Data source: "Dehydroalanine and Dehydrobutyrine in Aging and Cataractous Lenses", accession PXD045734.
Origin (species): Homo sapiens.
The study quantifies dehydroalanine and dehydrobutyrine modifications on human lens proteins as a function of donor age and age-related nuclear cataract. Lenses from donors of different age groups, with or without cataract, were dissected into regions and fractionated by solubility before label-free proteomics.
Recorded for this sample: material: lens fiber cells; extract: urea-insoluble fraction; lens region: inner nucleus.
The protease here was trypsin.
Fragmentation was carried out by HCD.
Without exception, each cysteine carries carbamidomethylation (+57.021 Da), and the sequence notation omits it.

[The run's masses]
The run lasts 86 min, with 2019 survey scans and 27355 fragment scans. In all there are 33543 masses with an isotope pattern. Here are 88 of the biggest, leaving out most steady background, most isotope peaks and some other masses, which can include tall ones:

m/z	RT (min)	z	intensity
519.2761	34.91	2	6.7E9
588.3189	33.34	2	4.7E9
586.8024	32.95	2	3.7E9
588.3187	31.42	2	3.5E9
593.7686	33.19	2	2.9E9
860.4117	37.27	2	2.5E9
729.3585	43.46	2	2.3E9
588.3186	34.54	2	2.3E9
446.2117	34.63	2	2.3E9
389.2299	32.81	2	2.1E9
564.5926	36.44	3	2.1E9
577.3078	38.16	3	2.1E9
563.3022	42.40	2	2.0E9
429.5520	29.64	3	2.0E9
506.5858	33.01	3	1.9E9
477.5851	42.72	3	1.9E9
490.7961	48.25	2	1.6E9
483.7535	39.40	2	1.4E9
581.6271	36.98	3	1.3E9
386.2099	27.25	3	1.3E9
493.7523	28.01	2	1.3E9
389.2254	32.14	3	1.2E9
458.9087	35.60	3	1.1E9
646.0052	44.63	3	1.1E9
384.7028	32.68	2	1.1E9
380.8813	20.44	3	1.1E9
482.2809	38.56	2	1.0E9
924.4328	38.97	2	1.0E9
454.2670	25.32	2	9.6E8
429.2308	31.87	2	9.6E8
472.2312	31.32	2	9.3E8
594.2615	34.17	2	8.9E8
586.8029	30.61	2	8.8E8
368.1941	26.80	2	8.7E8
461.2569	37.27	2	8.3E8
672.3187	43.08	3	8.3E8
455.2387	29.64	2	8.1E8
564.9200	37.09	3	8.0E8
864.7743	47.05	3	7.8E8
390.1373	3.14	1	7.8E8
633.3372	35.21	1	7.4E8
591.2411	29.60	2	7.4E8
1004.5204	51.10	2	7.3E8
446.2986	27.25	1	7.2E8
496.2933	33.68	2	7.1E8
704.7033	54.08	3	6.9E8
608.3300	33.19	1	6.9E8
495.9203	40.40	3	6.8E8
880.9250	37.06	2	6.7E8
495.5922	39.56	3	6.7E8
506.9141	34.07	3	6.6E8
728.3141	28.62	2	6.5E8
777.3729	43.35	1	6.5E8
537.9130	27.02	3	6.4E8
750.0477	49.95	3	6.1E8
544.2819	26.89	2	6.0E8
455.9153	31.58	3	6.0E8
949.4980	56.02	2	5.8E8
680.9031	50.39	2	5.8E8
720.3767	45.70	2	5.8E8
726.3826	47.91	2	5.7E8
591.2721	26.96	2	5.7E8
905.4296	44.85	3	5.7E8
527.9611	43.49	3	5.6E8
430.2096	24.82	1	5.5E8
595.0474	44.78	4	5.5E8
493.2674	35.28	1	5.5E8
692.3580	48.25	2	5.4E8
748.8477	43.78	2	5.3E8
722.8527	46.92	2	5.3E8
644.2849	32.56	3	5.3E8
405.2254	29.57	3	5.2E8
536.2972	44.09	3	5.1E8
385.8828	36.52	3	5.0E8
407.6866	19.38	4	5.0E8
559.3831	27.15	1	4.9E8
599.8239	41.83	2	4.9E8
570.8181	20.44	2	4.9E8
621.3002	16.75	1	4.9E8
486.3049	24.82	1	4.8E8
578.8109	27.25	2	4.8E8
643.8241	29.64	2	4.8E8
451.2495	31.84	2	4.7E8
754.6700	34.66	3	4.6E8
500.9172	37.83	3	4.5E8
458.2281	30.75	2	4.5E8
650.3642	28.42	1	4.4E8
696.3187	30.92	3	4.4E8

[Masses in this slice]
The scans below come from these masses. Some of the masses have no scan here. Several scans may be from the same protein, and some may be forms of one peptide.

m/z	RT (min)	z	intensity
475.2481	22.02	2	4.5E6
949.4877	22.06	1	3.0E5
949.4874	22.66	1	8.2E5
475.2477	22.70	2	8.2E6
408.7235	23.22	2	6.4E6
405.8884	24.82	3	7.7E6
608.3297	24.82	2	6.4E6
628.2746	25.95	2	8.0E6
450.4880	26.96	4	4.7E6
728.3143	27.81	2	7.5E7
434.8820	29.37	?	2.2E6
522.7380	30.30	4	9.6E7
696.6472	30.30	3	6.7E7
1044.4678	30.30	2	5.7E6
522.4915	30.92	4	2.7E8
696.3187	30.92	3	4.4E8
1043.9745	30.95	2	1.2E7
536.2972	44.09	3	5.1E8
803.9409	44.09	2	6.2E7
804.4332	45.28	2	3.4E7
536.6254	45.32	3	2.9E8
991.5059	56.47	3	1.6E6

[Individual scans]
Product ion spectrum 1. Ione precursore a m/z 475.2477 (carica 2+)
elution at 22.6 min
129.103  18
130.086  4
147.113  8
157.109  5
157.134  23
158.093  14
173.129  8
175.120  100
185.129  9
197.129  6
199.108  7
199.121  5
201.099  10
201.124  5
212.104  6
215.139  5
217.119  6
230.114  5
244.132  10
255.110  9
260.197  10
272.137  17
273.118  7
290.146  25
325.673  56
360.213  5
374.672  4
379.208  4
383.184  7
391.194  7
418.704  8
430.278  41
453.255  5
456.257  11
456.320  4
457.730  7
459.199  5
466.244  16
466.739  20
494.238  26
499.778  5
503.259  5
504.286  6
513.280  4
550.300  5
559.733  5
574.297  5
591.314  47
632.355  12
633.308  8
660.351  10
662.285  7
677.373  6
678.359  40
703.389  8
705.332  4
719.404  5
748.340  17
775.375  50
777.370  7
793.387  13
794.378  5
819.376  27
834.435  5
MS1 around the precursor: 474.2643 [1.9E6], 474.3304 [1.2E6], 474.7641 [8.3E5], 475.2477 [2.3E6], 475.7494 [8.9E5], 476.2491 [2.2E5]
Interpreted peaks: 157.109: y1-H2O; 157.134: a2; 158.093: y1-NH3; 175.120: y1; 185.129: b2; 272.137: y2-H2O; 273.118: y2-NH3; 290.146: y2; 325.673: y5²⁺; 374.672: y6-NH3²⁺; 383.184: y6²⁺; 418.704: y7²⁺; 456.257: b4; 466.244: p-H2O²⁺; 466.739: p-NH3²⁺; 494.238: y4; 513.280: b5; 632.355: a6; 633.308: y5-NH3; 660.351: b6; 748.340: y6-NH3; 775.375: b7; 819.376: y7-NH3
Rank 1: LADRGFDR (confident)

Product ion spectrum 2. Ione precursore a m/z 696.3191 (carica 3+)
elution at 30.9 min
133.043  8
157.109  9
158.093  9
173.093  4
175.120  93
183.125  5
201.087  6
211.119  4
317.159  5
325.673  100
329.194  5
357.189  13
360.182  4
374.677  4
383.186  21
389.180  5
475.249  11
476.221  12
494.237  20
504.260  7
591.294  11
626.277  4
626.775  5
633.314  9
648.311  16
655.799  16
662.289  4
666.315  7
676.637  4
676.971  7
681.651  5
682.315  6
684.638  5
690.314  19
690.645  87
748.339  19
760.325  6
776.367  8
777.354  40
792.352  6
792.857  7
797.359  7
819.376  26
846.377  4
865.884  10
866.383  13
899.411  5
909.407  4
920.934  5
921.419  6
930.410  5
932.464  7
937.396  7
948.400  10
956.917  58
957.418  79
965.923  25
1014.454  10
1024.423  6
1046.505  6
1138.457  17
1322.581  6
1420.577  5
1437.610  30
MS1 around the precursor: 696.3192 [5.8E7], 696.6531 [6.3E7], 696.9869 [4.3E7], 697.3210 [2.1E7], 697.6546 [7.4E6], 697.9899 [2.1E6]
Relative to scan 1, this peptide measures about 1137.45 Da heavier. Shared peaks include that scan's y1, y4, y5²⁺ and y6²⁺. Shifted by that mass: that scan's b2 to 1322.581 (b12 here).
Interpreted peaks: 133.043: immonium C(cam); 157.109: y1-H2O; 158.093: y1-NH3; 173.093: internal AE-CO; 175.120: y1; 201.087: internal AE; 211.119: b2-NH3; 317.159: y5-NH3²⁺; 325.673: y5²⁺; 329.194: a3; 357.189: b3; 374.677: y6-NH3²⁺; 383.186: y6²⁺; 389.180: b7²⁺; 475.249: y8²⁺; 494.237: y4; 504.260: b4; 591.294: b5; 626.277: b11²⁺; 626.775: b11²⁺ 13C; 633.314: y5-NH3; 648.311: b6; 655.799: y11²⁺; 690.314: p-H2O³⁺; 690.645: p-NH3³⁺; 748.339: y6-NH3; 760.325: b7-NH3; 777.354: b7; 792.352: y14²⁺; 792.857: y14²⁺ 13C; 797.359: b14²⁺; 819.376: y7-NH3; 865.884: y15²⁺; 866.383: y15²⁺ 13C; 899.411: b16²⁺; 930.410: y16²⁺; 932.464: y8-NH3; 948.400: b17-NH3²⁺; 956.917: b17²⁺; 957.418: y17-NH3²⁺; 965.923: y17²⁺; 1024.423: b9; 1046.505: y9-NH3; 1138.457: b10; 1322.581: b12; 1420.577: b13-NH3; 1437.610: b13
Rank 1: RAEFSGECSNLADRGFDR (confident)

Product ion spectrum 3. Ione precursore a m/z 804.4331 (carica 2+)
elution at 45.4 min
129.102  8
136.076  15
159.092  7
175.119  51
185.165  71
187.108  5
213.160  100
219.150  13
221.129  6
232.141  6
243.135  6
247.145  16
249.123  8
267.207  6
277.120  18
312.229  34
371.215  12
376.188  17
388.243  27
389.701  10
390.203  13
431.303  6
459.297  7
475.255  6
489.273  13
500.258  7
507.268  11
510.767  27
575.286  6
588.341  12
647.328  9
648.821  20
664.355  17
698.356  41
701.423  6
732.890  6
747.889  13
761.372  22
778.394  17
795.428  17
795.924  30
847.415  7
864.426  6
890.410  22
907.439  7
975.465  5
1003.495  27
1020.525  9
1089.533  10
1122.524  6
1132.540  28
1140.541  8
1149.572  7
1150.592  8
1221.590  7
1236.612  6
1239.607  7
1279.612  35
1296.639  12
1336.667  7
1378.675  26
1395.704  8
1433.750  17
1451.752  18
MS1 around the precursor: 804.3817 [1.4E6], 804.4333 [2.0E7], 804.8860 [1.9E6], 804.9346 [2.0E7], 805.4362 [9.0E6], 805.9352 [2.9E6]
Interpreted peaks: 175.119: y1; 185.165: a2; 213.160: b2; 219.150: internal VF-CO; 243.135: internal EL; 247.145: internal VF; 249.123: internal FE-CO; 277.120: internal FE; 312.229: b3; 371.215: y3-NH3; 376.188: internal VFE; 388.243: y3; 389.701: y6²⁺; 390.203: internal FEL; 431.303: a4; 459.297: b4; 475.255: internal VVFE; 489.273: internal VFEL; 500.258: y4-NH3; 510.767: y8²⁺; 575.286: y9²⁺; 588.341: b5; 647.328: y5-NH3; 648.821: y10²⁺; 664.355: y5; 698.356: y11²⁺; 701.423: b6; 747.889: y12²⁺; 761.372: y6-NH3; 778.394: y6; 795.428: p-H2O²⁺; 795.924: p-NH3²⁺; 890.410: y7-NH3; 907.439: y7; 1003.495: y8-NH3; 1020.525: y8; 1132.540: y9-NH3; 1149.572: y9; 1279.612: y10-NH3; 1296.639: y10; 1378.675: y11-NH3; 1395.704: y11; 1433.750: b12
Rank 1: LVVFELENFQ(+0.98)GRR (confident)

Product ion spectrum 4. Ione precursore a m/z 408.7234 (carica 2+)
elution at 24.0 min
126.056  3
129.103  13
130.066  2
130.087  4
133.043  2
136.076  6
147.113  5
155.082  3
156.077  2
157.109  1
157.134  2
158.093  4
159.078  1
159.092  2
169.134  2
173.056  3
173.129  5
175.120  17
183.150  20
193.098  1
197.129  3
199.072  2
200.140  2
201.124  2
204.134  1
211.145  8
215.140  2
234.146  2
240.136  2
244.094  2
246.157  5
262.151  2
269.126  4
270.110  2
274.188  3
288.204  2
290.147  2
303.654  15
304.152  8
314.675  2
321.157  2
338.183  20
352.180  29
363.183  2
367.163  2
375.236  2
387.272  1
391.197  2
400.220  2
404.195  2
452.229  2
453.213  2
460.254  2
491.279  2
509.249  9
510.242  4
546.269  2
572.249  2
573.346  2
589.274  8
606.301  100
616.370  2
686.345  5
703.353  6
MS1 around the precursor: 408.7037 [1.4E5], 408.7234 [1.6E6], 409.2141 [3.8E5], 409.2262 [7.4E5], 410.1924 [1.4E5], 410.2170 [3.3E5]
Interpreted peaks: 136.076: immonium Y; 155.082: internal PG; 157.109: y1-H2O; 158.093: y1-NH3; 175.120: y1; 183.150: a2; 211.145: b2; 269.126: internal PGN; 303.654: y5²⁺; 321.157: y2-NH3; 338.183: y2; 352.180: y6²⁺; 452.229: y3; 509.249: y4; 589.274: y5-NH3; 606.301: y5; 703.353: y6
Rank 1: LPPGNYR (confident)

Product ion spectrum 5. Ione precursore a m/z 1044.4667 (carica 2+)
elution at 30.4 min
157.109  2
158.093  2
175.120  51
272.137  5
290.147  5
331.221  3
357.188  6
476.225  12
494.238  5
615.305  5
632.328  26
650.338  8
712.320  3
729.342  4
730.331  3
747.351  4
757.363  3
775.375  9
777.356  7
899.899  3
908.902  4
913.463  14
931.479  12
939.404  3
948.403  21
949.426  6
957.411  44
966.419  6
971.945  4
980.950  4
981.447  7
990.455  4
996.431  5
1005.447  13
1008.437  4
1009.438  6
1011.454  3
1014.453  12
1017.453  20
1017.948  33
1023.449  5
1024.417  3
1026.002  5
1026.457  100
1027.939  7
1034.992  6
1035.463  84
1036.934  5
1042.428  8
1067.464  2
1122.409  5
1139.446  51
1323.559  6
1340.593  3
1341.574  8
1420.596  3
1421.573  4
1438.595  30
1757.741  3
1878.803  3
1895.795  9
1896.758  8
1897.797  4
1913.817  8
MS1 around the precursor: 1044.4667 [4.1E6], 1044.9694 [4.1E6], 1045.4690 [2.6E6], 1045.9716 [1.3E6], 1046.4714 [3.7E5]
Against scan 2, this peptide measures about 0.98 Da heavier. Recurring here: scan 2's b3, b7, b9, y1 and y4. Shifted by that mass, divided by the ion's charge: that scan's b10 to 1139.446, b12 to 1323.559, b13 to 1438.595, b16²⁺ to 899.899, b17²⁺ to 957.411.
Interpreted peaks: 157.109: y1-H2O; 158.093: y1-NH3; 175.120: y1; 272.137: y2-H2O; 290.147: y2; 357.188: b3; 476.225: y4-H2O; 494.238: y4; 632.328: y5-H2O; 650.338: y5; 747.351: y6-H2O; 777.356: b7; 899.899: b16²⁺; 931.479: y8-H2O; 948.403: b17-H2O²⁺; 957.411: b17²⁺; 966.419: y17²⁺; 1024.417: b9; 1035.463: p-H2O²⁺; 1122.409: b10-NH3; 1139.446: b10; 1323.559: b12; 1420.596: b13-H2O; 1421.573: b13-NH3; 1438.595: b13; 1895.795: b17-H2O; 1913.817: b17
Rank 1: RAEFSGECSN(+0.98)LADRGFDR (confident)

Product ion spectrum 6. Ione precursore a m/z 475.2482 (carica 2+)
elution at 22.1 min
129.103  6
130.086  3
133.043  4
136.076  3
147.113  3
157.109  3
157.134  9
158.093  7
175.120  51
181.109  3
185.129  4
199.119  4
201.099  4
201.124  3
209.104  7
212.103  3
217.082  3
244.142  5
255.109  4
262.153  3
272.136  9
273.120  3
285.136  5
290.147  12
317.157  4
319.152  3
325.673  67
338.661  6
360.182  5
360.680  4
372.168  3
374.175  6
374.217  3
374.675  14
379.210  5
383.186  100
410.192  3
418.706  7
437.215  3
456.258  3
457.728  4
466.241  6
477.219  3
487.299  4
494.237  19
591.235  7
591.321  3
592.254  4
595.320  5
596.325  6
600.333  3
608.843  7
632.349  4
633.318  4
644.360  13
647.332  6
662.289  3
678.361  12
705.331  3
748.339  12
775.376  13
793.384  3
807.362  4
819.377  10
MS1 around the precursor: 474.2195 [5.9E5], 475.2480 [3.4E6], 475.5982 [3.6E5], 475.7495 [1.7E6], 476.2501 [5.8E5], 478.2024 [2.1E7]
The same precursor as scan 1. Recurring here: scan 1's b4, b7, y1, y2, y4, y5²⁺, y6²⁺ and y7²⁺.
Interpreted peaks: 157.109: y1-H2O; 157.134: a2; 158.093: y1-NH3; 175.120: y1; 185.129: b2; 272.136: y2-H2O; 273.120: y2-NH3; 290.147: y2; 317.157: y5-NH3²⁺; 325.673: y5²⁺; 374.675: y6-NH3²⁺; 383.186: y6²⁺; 410.192: y7-NH3²⁺; 418.706: y7²⁺; 437.215: y3; 456.258: b4; 466.241: p-H2O²⁺; 494.237: y4; 633.318: y5-NH3; 748.339: y6-NH3; 775.376: b7; 819.377: y7-NH3
Rank 1: LADRGFDR (confident)

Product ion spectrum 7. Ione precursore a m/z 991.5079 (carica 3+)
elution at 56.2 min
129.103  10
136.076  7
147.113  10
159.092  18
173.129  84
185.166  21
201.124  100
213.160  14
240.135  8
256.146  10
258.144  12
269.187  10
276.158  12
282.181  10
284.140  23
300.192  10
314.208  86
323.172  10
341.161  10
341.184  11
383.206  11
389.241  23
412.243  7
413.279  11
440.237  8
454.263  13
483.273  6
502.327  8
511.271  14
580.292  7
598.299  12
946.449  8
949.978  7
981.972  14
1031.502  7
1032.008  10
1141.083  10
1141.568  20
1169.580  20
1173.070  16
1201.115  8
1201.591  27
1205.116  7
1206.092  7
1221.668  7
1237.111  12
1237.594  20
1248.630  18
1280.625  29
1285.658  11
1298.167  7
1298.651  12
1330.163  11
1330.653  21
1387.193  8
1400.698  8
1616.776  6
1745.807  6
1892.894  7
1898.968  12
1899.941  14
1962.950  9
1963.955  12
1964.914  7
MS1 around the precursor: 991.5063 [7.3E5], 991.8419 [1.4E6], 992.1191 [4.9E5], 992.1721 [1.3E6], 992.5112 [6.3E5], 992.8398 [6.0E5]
Interpreted peaks: 129.103: y1-H2O; 147.113: y1; 159.092: immonium W; 173.129: a2; 185.166: internal IV-CO; 201.124: b2; 213.160: internal IV; 256.146: internal PW-CO; 258.144: y2-H2O; 276.158: y2; 282.181: internal IVS-H2O; 284.140: internal PW; 300.192: internal IVS; 314.208: b3; 341.161: internal GPW; 389.241: y3; 413.279: b4; 502.327: y4; 946.449: y15²⁺; 949.978: y16-CH4SO²⁺; 981.972: y16²⁺; 1031.502: y17²⁺; 1032.008: y17²⁺ 13C; 1141.083: y19-CH4SO²⁺; 1169.580: y20-CH4SO²⁺; 1173.070: y19²⁺; 1201.591: y20²⁺; 1221.668: y10-CH4SO; 1237.111: y21²⁺; 1280.625: y22²⁺; 1285.658: y10; 1330.163: y23²⁺; 1400.698: y11; 1962.950: y16; 1963.955: y16 13C
Rank 1: SIIVSAGPWVAFEQSN(+0.98)FRGEM(+15.99)FILEK (probable)

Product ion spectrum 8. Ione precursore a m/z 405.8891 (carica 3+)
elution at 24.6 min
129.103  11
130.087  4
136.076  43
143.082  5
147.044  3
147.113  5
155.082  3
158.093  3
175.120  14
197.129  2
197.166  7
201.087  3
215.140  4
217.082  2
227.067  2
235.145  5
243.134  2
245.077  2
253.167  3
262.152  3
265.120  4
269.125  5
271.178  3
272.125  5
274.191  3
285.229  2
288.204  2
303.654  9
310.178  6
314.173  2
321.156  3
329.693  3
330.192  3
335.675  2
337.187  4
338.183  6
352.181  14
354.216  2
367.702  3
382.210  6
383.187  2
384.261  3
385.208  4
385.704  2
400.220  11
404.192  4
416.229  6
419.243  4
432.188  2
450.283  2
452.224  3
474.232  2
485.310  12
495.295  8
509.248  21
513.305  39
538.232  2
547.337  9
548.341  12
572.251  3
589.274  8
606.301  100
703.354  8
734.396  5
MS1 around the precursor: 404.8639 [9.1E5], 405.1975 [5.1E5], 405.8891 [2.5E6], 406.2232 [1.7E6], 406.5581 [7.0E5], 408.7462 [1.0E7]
Relative to scan 4, this peptide measures about 399.21 Da heavier. The peaks in common include scan 4's y1, y2, y3, y4, y5, y5²⁺, y6 and y6²⁺.
Interpreted peaks: 136.076: immonium Y; 143.082: internal AA; 155.082: internal PG; 158.093: y1-NH3; 175.120: y1; 201.087: internal AE; 215.140: internal EL-CO; 243.134: internal EL; 253.167: b3-H2O; 269.125: internal PGN; 271.178: b3; 272.125: internal AAE; 303.654: y5²⁺; 314.173: internal AEL; 321.156: y2-NH3; 338.183: y2; 352.181: y6²⁺; 382.210: b4-H2O; 385.208: internal AAEL; 400.220: b4; 432.188: internal PGNY; 452.224: y3; 485.310: a5; 495.295: b5-H2O; 509.248: y4; 513.305: b5; 589.274: y5-NH3; 606.301: y5; 703.354: y6
Rank 1: KAAELPPGNYR (confident)

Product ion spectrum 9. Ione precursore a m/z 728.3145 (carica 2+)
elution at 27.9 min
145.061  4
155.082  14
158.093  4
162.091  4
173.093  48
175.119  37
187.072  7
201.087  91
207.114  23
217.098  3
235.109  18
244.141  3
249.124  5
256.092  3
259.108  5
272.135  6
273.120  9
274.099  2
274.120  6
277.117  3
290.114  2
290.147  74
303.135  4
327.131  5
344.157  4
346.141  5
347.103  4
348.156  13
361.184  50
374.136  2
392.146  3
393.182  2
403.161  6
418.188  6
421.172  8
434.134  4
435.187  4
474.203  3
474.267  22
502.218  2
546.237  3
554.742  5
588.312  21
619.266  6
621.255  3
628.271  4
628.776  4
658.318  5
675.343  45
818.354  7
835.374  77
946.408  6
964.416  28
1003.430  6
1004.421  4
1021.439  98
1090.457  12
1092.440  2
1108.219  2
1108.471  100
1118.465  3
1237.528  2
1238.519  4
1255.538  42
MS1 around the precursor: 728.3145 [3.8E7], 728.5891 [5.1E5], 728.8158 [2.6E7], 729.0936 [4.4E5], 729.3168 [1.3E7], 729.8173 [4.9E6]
Interpreted peaks: 145.061: internal SG; 158.093: y1-NH3; 173.093: a2; 175.119: y1; 187.072: internal GE; 201.087: b2; 207.114: internal FS-CO; 217.098: internal FS-H2O; 235.109: internal FS; 249.124: internal EF-CO; 259.108: internal EF-H2O; 272.135: y2-H2O; 273.120: y2-NH3; 277.117: internal EF; 290.147: y2; 344.157: y3-NH3; 347.103: internal GEC; 348.156: b3; 361.184: y3; 418.188: y7²⁺; 421.172: internal EFSG; 434.134: internal SGEC; 435.187: b4; 474.203: b5-H2O; 474.267: y4; 502.218: y9-H2O²⁺; 554.742: y10²⁺; 588.312: y5; 619.266: y11-H2O²⁺; 621.255: b6; 628.271: y11²⁺; 628.776: y11²⁺ 13C; 658.318: y6-NH3; 675.343: y6; 818.354: y7-NH3; 835.374: y7; 946.408: y8-H2O; 964.416: y8; 1003.430: y9-H2O; 1004.421: y9-NH3; 1021.439: y9; 1090.457: y10-H2O; 1108.471: y10; 1237.528: y11-H2O; 1238.519: y11-NH3; 1255.538: y11
Rank 1: AEFSGECSNLADR (confident)

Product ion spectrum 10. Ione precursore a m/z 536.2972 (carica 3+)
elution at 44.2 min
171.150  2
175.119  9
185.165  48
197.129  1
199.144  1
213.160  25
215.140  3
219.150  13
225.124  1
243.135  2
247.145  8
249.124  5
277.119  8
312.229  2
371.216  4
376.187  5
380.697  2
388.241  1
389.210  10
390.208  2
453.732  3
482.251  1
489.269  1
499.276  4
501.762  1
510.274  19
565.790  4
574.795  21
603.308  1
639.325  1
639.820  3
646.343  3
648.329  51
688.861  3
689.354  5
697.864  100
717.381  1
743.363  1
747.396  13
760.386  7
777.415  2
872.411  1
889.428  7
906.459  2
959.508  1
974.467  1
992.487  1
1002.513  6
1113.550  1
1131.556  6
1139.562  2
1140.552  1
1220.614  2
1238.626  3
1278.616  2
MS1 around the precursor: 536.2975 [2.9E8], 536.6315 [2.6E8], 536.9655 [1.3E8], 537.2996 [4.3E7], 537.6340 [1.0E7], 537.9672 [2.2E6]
Relative to scan 3, the neutral mass is about 0.98 Da lighter. The peaks in common include scan 3's b2, b3, y1 and y3. Shifted by that mass, divided by the ion's charge: scan 3's y6 to 777.415, y6²⁺ to 389.210, y7 to 906.459, y8²⁺ to 510.274, y9²⁺ to 574.795.
Interpreted peaks: 171.150: internal VV-CO; 175.119: y1; 185.165: a2; 199.144: internal VV; 213.160: b2; 215.140: internal EL-CO; 219.150: internal VF-CO; 225.124: internal EL-H2O; 243.135: internal EL; 247.145: internal VF; 249.124: internal FE-CO; 277.119: internal FE; 312.229: b3; 371.216: y3-NH3; 376.187: internal VFE; 380.697: y6-NH3²⁺; 388.241: y3; 389.210: y6²⁺; 453.732: y7²⁺; 489.269: internal VFEL; 499.276: y4-NH3; 501.762: y8-NH3²⁺; 510.274: y8²⁺; 565.790: y9-H2O²⁺; 574.795: y9²⁺; 639.325: y10-H2O²⁺; 639.820: y10-NH3²⁺; 646.343: y5-NH3; 648.329: y10²⁺; 688.861: y11-H2O²⁺; 689.354: y11-NH3²⁺; 697.864: y11²⁺; 747.396: y12²⁺; 760.386: y6-NH3; 777.415: y6; 889.428: y7-NH3; 906.459: y7; 1002.513: y8-NH3; 1131.556: y9-NH3; 1278.616: y10-NH3
Rank 1: LVVFELENFQGRR (confident)

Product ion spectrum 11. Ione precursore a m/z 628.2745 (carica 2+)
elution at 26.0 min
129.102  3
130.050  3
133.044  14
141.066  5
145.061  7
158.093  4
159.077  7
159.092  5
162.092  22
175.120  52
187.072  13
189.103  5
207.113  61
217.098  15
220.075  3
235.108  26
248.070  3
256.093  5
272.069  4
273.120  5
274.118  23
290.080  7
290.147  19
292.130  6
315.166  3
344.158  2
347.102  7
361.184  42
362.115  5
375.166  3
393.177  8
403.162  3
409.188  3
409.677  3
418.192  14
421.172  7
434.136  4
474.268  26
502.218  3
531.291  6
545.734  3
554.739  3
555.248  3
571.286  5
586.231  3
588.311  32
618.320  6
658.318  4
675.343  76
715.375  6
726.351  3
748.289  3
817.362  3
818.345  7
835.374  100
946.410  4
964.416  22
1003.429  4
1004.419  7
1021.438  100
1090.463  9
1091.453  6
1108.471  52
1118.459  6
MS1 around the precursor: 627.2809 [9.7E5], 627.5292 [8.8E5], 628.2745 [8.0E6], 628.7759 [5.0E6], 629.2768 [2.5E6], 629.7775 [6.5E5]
Against scan 9, the neutral mass is about 200.08 Da lighter. Shared peaks include that scan's y5, y6, y7, y7²⁺, y8, y9, y10 and y10²⁺. Moved by the same mass: scan 9's b4 to 235.108 (b2 here), b6 to 421.172 (b4 here).
Interpreted peaks: 133.044: immonium C(cam); 145.061: internal SG; 158.093: y1-NH3; 159.077: internal GE-CO; 175.120: y1; 187.072: internal GE; 207.113: a2; 217.098: b2-H2O; 220.075: internal CS-CO; 235.108: b2; 248.070: internal CS; 272.069: internal EC-H2O; 273.120: y2-NH3; 274.118: b3-H2O; 290.080: internal EC; 290.147: y2; 292.130: b3; 315.166: internal SNL; 344.158: y3-NH3; 347.102: internal GEC; 361.184: y3; 362.115: internal CSN; 393.177: a4; 403.162: b4-H2O; 409.188: y7-H2O²⁺; 409.677: y7-NH3²⁺; 418.192: y7²⁺; 421.172: b4; 434.136: internal SGEC; 474.268: y4; 502.218: y9-H2O²⁺; 545.734: y10-H2O²⁺; 554.739: y10²⁺; 571.286: y5-NH3; 588.311: y5; 658.318: y6-NH3; 675.343: y6; 817.362: y7-H2O; 818.345: y7-NH3; 835.374: y7; 946.410: y8-H2O; 964.416: y8; 1003.429: y9-H2O; 1004.419: y9-NH3; 1021.438: y9; 1090.463: y10-H2O; 1091.453: y10-NH3; 1108.471: y10
Rank 1: FSGECSNLADR (confident)

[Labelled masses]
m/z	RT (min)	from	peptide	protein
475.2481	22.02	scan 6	LADRGFDR	CRYBB1
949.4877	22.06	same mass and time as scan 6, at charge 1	LADRGFDR	CRYBB1
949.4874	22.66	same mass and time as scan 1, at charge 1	LADRGFDR	CRYBB1
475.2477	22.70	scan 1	LADRGFDR	CRYBB1
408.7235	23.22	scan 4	LPPGNYR	CRYBB1
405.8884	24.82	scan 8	KAAELPPGNYR	CRYBB1
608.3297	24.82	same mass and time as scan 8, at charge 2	KAAELPPGNYR	CRYBB1
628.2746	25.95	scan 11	FSGECSNLADR	CRYBB1
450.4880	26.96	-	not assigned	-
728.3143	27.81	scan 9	AEFSGECSNLADR	CRYBB1
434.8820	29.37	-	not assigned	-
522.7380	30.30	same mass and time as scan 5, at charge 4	RAEFSGECSN(+0.98)LADRGFDR	CRYBB1
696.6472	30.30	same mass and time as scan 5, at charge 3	RAEFSGECSN(+0.98)LADRGFDR	CRYBB1
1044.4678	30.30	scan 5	RAEFSGECSN(+0.98)LADRGFDR	CRYBB1
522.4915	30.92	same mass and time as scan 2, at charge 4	RAEFSGECSNLADRGFDR	CRYBB1
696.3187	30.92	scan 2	RAEFSGECSNLADRGFDR	CRYBB1
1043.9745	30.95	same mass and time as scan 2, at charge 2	RAEFSGECSNLADRGFDR	CRYBB1
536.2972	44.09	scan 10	LVVFELENFQGRR	CRYBB1
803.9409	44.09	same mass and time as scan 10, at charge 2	LVVFELENFQGRR	CRYBB1
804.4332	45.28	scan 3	LVVFELENFQ(+0.98)GRR	CRYBB1
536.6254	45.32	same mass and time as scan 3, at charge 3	LVVFELENFQ(+0.98)GRR	CRYBB1
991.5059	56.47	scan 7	SIIVSAGPWVAFEQSN(+0.98)FRGEM(+15.99)FILEK	CRYBB1

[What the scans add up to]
- Scans 1, 2, 3, 4, 5, 6, 7, 8, 9, 10 and 11: 8 peptides of Beta-crystallin B1 (CRYBB1, P53674). These scans cover residues 50-90 and 93-118 of its 252 residues.